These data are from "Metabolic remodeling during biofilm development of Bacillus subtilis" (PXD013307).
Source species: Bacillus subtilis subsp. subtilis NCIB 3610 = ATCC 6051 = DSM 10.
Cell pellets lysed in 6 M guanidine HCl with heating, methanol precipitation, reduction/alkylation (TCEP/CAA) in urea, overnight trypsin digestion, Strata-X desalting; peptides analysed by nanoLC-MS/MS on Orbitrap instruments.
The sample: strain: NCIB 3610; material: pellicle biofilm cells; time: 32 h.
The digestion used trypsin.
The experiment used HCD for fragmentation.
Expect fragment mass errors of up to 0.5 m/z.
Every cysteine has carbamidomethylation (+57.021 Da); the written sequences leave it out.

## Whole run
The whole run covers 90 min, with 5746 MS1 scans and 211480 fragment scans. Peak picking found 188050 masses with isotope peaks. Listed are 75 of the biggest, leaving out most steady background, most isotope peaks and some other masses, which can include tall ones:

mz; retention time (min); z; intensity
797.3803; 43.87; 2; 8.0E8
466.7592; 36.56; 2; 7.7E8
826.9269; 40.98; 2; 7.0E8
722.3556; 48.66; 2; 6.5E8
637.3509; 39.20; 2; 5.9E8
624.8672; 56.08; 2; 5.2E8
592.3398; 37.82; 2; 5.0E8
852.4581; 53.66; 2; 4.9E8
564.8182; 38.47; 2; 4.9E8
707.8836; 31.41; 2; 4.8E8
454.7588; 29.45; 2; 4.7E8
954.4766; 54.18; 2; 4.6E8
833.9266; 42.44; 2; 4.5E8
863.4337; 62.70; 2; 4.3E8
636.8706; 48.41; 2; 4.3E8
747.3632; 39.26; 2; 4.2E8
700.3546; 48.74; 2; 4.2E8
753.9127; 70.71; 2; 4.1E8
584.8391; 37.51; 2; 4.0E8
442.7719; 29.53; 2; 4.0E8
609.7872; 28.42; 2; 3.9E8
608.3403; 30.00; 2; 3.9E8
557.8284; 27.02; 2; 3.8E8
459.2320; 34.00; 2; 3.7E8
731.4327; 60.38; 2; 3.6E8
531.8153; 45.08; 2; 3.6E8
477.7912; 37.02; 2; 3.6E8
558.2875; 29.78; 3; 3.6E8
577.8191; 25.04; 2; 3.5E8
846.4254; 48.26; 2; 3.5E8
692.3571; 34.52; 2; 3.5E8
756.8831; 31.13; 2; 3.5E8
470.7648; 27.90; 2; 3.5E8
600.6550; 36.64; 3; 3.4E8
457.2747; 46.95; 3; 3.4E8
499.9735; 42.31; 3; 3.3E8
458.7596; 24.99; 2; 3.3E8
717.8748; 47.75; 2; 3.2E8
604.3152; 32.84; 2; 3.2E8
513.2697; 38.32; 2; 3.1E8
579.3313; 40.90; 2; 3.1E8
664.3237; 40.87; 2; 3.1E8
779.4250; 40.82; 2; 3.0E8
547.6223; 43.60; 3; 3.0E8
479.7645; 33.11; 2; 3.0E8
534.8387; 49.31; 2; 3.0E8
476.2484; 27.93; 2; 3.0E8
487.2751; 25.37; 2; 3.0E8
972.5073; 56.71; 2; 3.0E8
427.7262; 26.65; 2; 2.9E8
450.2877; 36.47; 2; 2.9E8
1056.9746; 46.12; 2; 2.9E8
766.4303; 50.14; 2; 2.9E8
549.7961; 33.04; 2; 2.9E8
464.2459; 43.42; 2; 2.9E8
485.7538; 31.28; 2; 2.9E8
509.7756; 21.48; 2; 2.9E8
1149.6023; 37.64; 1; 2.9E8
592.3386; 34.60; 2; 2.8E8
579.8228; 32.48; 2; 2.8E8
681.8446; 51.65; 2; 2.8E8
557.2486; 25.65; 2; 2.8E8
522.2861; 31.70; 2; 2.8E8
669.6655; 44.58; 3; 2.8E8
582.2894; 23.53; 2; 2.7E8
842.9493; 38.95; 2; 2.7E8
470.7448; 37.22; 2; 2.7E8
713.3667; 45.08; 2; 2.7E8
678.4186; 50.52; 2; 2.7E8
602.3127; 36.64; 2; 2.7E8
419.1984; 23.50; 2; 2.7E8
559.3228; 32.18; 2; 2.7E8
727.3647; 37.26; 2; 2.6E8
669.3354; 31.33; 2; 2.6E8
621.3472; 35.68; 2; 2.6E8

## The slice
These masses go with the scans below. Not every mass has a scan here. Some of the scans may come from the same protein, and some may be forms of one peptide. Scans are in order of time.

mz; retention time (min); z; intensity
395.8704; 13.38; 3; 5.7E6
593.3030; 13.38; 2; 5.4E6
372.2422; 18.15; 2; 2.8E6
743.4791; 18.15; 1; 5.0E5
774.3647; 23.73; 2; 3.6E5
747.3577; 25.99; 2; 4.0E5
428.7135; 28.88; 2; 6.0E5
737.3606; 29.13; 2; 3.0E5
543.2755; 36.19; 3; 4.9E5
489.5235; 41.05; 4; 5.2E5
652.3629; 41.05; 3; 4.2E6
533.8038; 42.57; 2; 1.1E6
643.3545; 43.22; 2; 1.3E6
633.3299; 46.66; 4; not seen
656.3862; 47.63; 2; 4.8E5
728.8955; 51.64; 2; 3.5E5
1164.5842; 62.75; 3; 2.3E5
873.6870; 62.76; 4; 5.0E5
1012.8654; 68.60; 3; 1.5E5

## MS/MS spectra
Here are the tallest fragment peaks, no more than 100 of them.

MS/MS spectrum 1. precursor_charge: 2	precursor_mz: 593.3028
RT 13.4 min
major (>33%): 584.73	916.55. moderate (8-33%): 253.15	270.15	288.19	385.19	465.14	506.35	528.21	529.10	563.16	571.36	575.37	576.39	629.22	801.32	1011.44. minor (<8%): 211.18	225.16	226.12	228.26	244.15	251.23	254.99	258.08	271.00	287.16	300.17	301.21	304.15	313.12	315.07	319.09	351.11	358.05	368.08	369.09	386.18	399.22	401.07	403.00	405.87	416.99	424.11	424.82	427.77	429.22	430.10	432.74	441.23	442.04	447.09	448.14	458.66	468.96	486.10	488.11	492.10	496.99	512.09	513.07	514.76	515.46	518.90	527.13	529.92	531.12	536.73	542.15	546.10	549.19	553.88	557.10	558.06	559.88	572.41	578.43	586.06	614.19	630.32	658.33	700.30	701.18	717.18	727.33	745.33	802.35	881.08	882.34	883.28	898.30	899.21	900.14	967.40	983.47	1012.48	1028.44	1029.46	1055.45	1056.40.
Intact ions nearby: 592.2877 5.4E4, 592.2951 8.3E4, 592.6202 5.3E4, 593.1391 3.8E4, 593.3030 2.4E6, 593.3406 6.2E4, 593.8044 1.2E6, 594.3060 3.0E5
Candidate sequences:
* IRDTATSHER: 0.99
Protein: ATP-dependent 6-phosphofructokinase (pfkA, O34529)
Marked peaks:
mz,ion
584.73,p-H2O(2+)
916.55,y8
253.15,b2-NH3
801.32,y7
1011.44,b9
385.19,b3
506.35,b9(2+)
528.21,y4
270.15,b2
629.22,y5
700.30,y6
1012.48,b9+i
983.47,a9
441.23,y3
882.34,b8
745.33,b7
536.73,y9(2+)
1055.45,y9-NH3
304.15,y2
898.30,y8-H2O
802.35,y7+i
287.16,y2-NH3
727.33,b7-H2O
368.08,b3-NH3
424.11,y3-NH3
386.18,b3+i
1056.40,y9-NH3+i
701.18,y6+i
883.28,b8+i

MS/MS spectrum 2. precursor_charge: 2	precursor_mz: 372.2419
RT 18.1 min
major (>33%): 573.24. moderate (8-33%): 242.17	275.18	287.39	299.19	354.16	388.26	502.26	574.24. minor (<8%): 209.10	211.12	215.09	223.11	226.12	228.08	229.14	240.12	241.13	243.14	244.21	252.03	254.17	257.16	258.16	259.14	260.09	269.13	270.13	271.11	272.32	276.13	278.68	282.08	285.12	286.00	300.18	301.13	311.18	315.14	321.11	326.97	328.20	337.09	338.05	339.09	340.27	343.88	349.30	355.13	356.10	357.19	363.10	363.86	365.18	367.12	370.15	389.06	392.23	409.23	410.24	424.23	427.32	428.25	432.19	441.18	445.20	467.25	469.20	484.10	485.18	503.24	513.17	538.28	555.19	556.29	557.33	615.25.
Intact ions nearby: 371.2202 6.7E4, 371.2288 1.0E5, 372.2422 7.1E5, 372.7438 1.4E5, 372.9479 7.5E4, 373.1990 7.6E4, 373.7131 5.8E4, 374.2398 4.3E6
Candidate sequences:
* GIANLKK: 0.99
Protein: ATP-dependent 6-phosphofructokinase (pfkA, O34529)
Marked peaks:
mz,ion
573.24,y5
275.18,y2
574.24,y5+i
242.17,b3
502.26,y4
299.19,b6(2+)
388.26,y3
287.39,y5(2+)
556.29,y5-NH3
257.16,y2-H2O
339.09,b4-NH3
503.24,y4+i
557.33,y5-NH3+i

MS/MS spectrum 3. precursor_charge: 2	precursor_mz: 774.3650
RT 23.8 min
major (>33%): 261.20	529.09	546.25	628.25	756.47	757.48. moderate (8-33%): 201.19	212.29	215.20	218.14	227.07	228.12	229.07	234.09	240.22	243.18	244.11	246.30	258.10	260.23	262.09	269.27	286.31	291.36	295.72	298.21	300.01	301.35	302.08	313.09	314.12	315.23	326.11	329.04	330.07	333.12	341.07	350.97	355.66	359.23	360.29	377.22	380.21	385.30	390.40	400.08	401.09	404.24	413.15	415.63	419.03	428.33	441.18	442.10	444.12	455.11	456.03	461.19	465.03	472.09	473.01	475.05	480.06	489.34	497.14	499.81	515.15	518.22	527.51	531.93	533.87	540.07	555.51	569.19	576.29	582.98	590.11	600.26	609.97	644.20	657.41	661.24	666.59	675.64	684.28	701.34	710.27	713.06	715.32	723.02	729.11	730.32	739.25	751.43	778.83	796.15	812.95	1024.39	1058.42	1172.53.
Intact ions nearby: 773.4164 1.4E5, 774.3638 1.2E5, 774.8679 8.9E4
Candidate sequences:
* NNFNNNENNLVNK: 0.90
Protein: DNA topoisomerase (repN, S5DPT5)
Marked peaks:
mz,ion
261.20,y2
229.07,b2
360.29,y3
701.34,y6 or b6-NH3
243.18,y2-H2O
1172.53,y10
359.23,b3-NH3
1058.42,y9 or b9-NH3
201.19,a2
576.29,a5

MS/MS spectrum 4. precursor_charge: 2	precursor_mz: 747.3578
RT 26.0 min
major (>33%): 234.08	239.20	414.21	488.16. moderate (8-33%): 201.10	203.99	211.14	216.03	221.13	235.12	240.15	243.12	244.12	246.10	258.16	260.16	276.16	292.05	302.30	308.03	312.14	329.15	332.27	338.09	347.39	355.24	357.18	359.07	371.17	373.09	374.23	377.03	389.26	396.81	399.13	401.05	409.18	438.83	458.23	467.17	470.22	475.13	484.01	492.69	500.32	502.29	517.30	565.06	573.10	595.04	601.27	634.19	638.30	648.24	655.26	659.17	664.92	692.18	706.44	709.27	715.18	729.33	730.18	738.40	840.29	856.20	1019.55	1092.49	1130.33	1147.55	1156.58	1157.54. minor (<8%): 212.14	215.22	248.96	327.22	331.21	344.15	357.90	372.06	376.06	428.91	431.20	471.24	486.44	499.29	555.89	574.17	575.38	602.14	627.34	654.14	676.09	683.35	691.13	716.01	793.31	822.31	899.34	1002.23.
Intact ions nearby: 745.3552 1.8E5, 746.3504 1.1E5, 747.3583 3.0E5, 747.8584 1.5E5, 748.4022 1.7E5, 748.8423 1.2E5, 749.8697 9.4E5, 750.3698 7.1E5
Candidate sequences:
* HTVEQNM[+15.9949]YQLSK: 0.99
Protein: ATP-dependent 6-phosphofructokinase (pfkA, O34529)
Marked peaks:
mz,ion
239.20,b2
234.08,y2
347.39,y3
738.40,p-H2O(2+)
211.14,a2
467.17,b4
709.27,b6
475.13,y4
458.23,y4-NH3
638.30,y5
221.13,b2-H2O
338.09,b3
329.15,y3-H2O
1147.55,b9
1156.58,y9
899.34,y7

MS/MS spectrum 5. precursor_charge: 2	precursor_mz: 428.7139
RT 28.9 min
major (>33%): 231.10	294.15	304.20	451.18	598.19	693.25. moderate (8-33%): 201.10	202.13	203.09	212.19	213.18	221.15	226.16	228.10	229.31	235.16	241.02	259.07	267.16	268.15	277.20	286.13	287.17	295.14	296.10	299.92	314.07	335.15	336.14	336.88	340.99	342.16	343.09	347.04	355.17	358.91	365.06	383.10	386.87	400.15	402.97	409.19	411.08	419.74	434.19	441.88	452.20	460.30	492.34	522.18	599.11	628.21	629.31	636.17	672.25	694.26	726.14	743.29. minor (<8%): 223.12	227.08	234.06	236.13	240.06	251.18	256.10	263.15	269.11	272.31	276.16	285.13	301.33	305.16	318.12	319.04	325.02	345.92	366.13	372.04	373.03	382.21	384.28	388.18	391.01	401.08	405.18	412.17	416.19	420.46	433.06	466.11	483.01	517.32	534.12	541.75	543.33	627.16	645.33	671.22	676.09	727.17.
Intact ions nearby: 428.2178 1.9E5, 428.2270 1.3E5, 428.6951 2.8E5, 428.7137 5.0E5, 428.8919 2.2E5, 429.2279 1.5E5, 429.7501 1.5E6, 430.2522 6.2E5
Candidate sequences:
* YGNIDFK: 0.90
Protein: DNA topoisomerase (repN, S5DPT5)
Marked peaks:
mz,ion
693.25,y6
294.15,y2
409.19,y3
221.15,b2
694.26,y6+i
636.17,y5
522.18,y4
419.74,p-H2O(2+)
335.15,b3
276.16,y2-H2O
318.12,b3-NH3

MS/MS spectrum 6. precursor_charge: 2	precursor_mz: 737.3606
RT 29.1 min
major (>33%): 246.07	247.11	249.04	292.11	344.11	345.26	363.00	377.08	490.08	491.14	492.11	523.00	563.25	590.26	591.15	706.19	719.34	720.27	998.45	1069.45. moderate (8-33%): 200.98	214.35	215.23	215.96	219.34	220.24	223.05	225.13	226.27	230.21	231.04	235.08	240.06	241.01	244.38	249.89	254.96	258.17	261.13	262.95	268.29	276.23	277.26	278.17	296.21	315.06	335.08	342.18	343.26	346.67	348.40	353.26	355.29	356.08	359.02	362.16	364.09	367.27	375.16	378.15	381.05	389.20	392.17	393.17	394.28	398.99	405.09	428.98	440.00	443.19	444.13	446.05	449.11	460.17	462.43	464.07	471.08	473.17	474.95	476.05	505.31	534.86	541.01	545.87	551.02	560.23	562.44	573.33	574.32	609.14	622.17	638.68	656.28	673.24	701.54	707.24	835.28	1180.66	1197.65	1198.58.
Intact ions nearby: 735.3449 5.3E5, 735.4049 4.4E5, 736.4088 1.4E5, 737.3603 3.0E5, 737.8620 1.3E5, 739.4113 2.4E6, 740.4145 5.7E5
Candidate sequences:
* IYQAYESETLEK: 0.99
Protein: ATP-dependent RecD2 DNA helicase (recD2, O34481)
Marked peaks:
mz,ion
249.04,a2
998.45,y8
1069.45,y9
377.08,a3
706.19,y6
490.08,y4
835.28,y7
277.26,b2
476.05,b4
389.20,y3
276.23,y2
1197.65,y10
405.09,b3
473.17,y4-NH3
622.17,b5-NH3
707.24,y6+i

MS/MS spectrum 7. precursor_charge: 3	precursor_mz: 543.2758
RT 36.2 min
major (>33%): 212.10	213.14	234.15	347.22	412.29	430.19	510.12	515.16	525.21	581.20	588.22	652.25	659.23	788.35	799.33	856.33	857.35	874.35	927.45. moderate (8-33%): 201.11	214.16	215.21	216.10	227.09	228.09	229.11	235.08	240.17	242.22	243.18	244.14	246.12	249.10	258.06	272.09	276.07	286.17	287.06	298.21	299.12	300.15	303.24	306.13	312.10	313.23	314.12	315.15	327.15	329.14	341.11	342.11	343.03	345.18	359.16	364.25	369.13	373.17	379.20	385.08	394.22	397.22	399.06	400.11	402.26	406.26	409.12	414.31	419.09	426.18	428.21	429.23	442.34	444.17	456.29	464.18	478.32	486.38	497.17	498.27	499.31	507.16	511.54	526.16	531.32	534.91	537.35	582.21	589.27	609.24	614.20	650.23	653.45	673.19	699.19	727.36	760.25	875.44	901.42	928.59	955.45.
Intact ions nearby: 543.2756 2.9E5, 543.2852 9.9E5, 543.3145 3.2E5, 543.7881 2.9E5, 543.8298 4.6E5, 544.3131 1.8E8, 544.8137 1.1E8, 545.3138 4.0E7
Candidate sequences:
* QAEGSSIVELAHQMK: 0.90
Protein: ATP-dependent RecD2 DNA helicase (recD2, O34481)
Marked peaks:
mz,ion
856.33,y7
525.21,y4-H2O
857.35,y7+i
901.42,b9
526.16,y4-H2O+i
406.26,y3
478.32,y8(2+)
614.20,y5
673.19,b7
955.45,y8
329.14,b3
727.36,y6

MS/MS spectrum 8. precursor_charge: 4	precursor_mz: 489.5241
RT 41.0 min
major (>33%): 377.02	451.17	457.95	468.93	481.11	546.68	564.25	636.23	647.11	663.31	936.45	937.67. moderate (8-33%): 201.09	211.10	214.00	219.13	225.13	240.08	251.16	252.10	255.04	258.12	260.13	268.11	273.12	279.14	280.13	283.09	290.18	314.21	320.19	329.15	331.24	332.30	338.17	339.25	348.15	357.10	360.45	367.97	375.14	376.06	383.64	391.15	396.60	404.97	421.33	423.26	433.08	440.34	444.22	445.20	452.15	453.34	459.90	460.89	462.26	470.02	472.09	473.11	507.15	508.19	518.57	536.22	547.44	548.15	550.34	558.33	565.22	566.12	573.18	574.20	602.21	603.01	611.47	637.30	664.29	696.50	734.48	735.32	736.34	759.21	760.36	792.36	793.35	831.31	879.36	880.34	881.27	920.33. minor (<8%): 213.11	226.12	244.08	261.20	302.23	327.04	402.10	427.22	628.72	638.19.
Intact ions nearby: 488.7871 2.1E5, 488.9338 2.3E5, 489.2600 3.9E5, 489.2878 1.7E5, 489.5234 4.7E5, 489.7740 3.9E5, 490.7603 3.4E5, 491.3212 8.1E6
Candidate sequences:
* HSIIIVAEGVGSGVEFGKR: 0.99
Protein: ATP-dependent 6-phosphofructokinase (pfkA, O34529)
Marked peaks:
mz,ion
564.25,b5
468.93,y9(2+)
451.17,b4
546.68,y11(2+)
647.11,y13(2+)
936.45,y9
636.23,y5
663.31,b6
565.22,b5+i
611.47,y12(2+)
507.15,y4
338.17,b3
792.36,y7
452.15,b4+i
879.36,y8
637.30,y5+i
735.32,y6
793.35,y7+i
664.29,b6+i
332.30,b6(2+)
508.19,y4+i
880.34,y8+i
696.50,y14(2+)
736.34,y6+i

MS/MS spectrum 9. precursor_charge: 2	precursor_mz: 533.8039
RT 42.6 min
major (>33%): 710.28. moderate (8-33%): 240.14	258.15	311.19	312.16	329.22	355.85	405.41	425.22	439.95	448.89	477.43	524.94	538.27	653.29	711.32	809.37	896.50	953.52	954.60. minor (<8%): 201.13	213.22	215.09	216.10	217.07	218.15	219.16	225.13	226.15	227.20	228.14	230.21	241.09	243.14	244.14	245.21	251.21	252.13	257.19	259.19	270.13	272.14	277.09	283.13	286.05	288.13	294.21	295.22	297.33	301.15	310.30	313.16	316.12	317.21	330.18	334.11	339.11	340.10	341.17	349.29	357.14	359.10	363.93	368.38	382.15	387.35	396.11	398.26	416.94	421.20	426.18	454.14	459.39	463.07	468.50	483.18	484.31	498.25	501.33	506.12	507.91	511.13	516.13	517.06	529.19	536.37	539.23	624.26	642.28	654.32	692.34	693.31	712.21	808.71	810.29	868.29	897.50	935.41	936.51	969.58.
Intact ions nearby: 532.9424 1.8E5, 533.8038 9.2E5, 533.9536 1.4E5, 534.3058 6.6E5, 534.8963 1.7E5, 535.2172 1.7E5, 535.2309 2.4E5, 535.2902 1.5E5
Candidate sequences:
* LGSVGDIIHR: 0.99
Protein: ATP-dependent 6-phosphofructokinase (pfkA, O34529)
Marked peaks:
mz,ion
710.28,y6
538.27,y4
953.52,y9
711.32,y6+i
477.43,y9(2+)
258.15,b3
240.14,b3-H2O
312.16,y2
425.22,y3
448.89,y8(2+)
809.37,y7
653.29,y5
405.41,y7(2+)
896.50,y8
524.94,p-H2O(2+)
329.22,a4
355.85,y6(2+)
439.95,y8-H2O(2+)
954.60,y9+i
339.11,b4-H2O
810.29,y7+i
426.18,y3+i
539.23,y4+i
357.14,b4
511.13,b6-H2O
529.19,b6
897.50,y8+i
654.32,y5+i
693.31,y6-NH3
294.21,y2-H2O
230.21,a3
935.41,y9-H2O
624.26,b7-H2O

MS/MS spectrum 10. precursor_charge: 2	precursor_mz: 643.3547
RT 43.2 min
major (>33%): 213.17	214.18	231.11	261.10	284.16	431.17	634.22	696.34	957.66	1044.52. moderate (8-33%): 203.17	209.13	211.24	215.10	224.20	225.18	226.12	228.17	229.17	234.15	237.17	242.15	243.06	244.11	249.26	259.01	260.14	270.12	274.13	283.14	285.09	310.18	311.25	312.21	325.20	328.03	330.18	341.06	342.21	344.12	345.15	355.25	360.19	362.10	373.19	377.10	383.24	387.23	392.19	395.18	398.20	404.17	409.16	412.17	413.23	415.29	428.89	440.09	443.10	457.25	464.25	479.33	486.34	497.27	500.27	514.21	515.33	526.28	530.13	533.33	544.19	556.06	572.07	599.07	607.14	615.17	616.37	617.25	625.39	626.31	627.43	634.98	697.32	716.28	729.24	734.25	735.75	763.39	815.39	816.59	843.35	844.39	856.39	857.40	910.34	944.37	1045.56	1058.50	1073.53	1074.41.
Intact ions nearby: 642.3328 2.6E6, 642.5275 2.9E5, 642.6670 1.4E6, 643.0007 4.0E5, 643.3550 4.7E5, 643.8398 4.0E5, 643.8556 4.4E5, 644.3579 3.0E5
Candidate sequences:
* LNNEVDDLLIK: 0.90
Protein: DNA topoisomerase (repN, S5DPT5)
Marked peaks:
mz,ion
634.22,p-H2O(2+)
716.28,y6
228.17,b2
815.39,y7
242.15,y2-H2O
1058.50,y9
260.14,y2
486.34,y4
342.21,b3
443.10,a4
944.37,y8
373.19,y3
816.59,y7+i
325.20,b3-NH3

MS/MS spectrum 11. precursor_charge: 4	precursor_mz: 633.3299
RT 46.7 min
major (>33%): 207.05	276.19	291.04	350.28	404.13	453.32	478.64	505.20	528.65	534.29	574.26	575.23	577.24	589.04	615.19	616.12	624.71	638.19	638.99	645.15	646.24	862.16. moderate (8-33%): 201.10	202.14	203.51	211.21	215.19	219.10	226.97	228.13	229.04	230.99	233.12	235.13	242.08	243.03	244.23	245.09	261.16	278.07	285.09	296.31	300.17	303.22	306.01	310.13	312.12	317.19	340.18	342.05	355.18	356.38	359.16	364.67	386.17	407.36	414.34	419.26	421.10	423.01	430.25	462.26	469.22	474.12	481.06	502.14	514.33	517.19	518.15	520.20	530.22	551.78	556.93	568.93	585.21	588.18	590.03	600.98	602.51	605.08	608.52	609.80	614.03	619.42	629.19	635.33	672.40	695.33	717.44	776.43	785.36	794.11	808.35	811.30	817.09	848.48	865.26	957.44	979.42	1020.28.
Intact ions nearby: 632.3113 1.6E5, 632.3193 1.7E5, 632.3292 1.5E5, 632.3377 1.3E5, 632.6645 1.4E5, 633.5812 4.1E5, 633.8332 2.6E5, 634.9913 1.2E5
Candidate sequences:
* KAIYHDVEVYGIYNGYAGLISGK: 0.99
Protein: ATP-dependent 6-phosphofructokinase (pfkA, O34529)
Marked peaks:
mz,ion
645.15,y7
574.26,y6
291.04,y3
862.16,b15(2+)
478.64,b8(2+)
638.19,b11(2+)
575.23,y6+i
404.13,y4
695.33,b12(2+)
865.26,y9
609.80,b10(2+)
517.19,y5
285.09,a3
808.35,y8
776.43,b13(2+) or b21(3+)
386.17,y4-H2O
979.42,y10
364.67,b6(2+)
414.34,b7(2+)

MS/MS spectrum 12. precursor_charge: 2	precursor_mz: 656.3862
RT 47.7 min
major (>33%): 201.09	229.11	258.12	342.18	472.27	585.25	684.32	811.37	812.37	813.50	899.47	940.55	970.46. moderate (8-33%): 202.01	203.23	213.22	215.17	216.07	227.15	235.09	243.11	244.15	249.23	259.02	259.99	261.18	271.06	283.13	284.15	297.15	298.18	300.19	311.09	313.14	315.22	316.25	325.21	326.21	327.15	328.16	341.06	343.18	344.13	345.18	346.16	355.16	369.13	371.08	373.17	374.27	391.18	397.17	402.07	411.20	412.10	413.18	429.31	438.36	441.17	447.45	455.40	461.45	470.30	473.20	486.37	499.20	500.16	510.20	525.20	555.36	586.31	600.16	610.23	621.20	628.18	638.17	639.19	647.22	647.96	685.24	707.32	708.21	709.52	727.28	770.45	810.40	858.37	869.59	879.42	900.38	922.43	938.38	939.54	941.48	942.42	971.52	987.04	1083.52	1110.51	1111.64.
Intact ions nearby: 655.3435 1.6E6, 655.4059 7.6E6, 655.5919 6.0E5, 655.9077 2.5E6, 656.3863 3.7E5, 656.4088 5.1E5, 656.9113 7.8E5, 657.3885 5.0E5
Candidate sequences:
* DLLASQVIPTVR: 0.99
Protein: ATP-dependent RecD2 DNA helicase (recD2, O34481)
Marked peaks:
mz,ion
812.37,y7
472.27,y4
229.11,b2
813.50,y7+i
201.09,a2
585.25,y5
970.46,y9
342.18,b3
899.47,y8
684.32,y6
628.18,b6
971.52,y9+i
900.38,y8+i
473.20,y4+i
413.18,b4
500.16,b5
610.23,b6-H2O
586.31,y5+i
727.28,b7
685.24,y6+i
647.22,p-H2O(2+)
1083.52,y10

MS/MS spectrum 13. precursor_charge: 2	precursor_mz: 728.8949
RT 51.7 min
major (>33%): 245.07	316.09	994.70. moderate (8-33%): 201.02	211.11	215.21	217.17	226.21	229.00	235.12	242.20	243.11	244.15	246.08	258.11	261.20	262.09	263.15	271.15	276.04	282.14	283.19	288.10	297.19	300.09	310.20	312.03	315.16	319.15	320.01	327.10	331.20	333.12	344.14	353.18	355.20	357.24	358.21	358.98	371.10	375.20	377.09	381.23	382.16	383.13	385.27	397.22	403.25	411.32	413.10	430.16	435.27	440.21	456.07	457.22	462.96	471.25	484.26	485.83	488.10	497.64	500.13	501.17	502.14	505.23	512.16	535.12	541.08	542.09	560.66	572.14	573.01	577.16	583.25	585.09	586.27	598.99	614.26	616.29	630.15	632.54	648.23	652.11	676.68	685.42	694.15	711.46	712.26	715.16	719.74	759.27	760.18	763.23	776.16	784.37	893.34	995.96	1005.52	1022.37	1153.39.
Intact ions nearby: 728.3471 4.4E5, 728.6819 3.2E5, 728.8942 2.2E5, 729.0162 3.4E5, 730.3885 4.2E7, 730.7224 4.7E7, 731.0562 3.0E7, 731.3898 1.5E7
Candidate sequences:
* DEAFPIVLAAPTGR: 0.99
Protein: ATP-dependent RecD2 DNA helicase (recD2, O34481)
Marked peaks:
mz,ion
994.70,y10
245.07,b2
316.09,b3
685.42,y7
572.14,y6
784.37,y8
430.16,y4
217.17,a2
501.17,y5
573.01,y6+i
288.10,a3
462.96,b4
333.12,y3

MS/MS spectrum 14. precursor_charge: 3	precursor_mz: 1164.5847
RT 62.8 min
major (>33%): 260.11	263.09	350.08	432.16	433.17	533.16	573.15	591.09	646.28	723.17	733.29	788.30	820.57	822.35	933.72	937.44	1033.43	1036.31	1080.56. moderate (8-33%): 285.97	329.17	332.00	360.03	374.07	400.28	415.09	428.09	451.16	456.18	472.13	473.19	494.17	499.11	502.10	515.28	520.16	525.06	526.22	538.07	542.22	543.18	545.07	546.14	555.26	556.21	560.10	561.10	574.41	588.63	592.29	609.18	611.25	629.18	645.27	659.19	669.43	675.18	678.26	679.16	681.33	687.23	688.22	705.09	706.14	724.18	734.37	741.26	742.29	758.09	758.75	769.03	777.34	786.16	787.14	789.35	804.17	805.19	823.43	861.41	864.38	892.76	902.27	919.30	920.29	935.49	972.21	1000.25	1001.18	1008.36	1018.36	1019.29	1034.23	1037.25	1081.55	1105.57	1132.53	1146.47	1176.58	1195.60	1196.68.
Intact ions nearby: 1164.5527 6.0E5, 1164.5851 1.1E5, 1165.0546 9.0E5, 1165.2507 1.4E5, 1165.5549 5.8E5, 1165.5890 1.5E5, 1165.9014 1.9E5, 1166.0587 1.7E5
Candidate sequences:
* HAGDIALWAGLAGGAESILIPEADYDM[+15.9949]HEIIAR: 0.90
Protein: ATP-dependent 6-phosphofructokinase (pfkA, O34529)
Marked peaks:
mz,ion
433.17,b8(2+)
646.28,b14(2+)
788.30,y13(2+)
678.26,b7
1105.57,b11
864.38,b8
472.13,y4
935.49,b9
679.16,b7+i
494.17,b5
1176.58,b12

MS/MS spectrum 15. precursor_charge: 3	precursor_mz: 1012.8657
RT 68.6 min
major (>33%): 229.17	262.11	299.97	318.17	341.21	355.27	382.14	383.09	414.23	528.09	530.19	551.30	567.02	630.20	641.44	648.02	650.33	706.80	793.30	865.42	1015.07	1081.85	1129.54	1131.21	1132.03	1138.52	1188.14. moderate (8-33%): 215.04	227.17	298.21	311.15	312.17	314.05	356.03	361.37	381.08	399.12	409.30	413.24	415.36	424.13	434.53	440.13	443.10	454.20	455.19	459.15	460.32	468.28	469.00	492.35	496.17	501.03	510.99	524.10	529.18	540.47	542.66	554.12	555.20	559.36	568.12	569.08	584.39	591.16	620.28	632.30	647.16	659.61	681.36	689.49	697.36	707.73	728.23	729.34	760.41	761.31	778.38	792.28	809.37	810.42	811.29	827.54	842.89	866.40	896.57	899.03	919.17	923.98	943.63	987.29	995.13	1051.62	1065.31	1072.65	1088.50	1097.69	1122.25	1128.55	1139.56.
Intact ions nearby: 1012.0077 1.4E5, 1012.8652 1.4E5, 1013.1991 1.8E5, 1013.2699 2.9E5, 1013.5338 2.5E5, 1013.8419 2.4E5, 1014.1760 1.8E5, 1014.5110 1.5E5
Candidate sequences:
* ILQLVNQPENNVFNGDIGEITSIFYAK: 0.99
Protein: ATP-dependent RecD2 DNA helicase (recD2, O34481)
Marked peaks:
mz,ion
355.27,b3
641.44,y5
528.09,y4
468.28,b4
681.36,b6
381.08,y3
227.17,b2
1128.55,y10
728.23,y6
809.37,b7

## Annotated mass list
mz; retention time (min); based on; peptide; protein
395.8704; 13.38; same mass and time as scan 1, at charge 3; IRDTATSHER; pfkA
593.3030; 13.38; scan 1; IRDTATSHER; pfkA
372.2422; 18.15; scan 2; GIANLKK; pfkA
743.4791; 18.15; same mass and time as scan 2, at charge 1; GIANLKK; pfkA
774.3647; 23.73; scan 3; NNFNNNENNLVNK; repN
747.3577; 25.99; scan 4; HTVEQNM[+15.9949]YQLSK; pfkA
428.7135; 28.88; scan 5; YGNIDFK; repN
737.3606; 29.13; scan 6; IYQAYESETLEK; recD2
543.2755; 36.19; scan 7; QAEGSSIVELAHQMK; recD2
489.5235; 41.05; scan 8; HSIIIVAEGVGSGVEFGKR; pfkA
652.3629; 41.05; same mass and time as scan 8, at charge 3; HSIIIVAEGVGSGVEFGKR; pfkA
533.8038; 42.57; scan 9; LGSVGDIIHR; pfkA
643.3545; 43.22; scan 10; LNNEVDDLLIK; repN
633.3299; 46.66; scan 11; KAIYHDVEVYGIYNGYAGLISGK; pfkA
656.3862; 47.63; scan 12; DLLASQVIPTVR; recD2
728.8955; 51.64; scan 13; DEAFPIVLAAPTGR; recD2
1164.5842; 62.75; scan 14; HAGDIALWAGLAGGAESILIPEADYDM[+15.9949]HEIIAR; pfkA
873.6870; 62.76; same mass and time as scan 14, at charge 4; HAGDIALWAGLAGGAESILIPEADYDM[+15.9949]HEIIAR; pfkA
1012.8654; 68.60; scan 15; ILQLVNQPENNVFNGDIGEITSIFYAK; recD2

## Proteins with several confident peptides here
- Scans 1, 2, 4, 8, 9, 11 and 14: 7 peptides of ATP-dependent 6-phosphofructokinase (pfkA, O34529). These scans cover residues 26-48, 54-63, 85-91, 153-162, 172-204, 215-233 and 304-315 of its 319 residues.
- Scans 3, 5 and 10: 3 peptides of DNA topoisomerase (repN, S5DPT5). These scans cover residues 122-132, 193-205 and 265-271 of its 287 residues.
- Scans 6, 7, 12, 13 and 15: 5 peptides of ATP-dependent RecD2 DNA helicase (recD2, O34481). These scans cover residues 181-192, 400-413, 500-511, 518-532 and 625-651 of its 798 residues.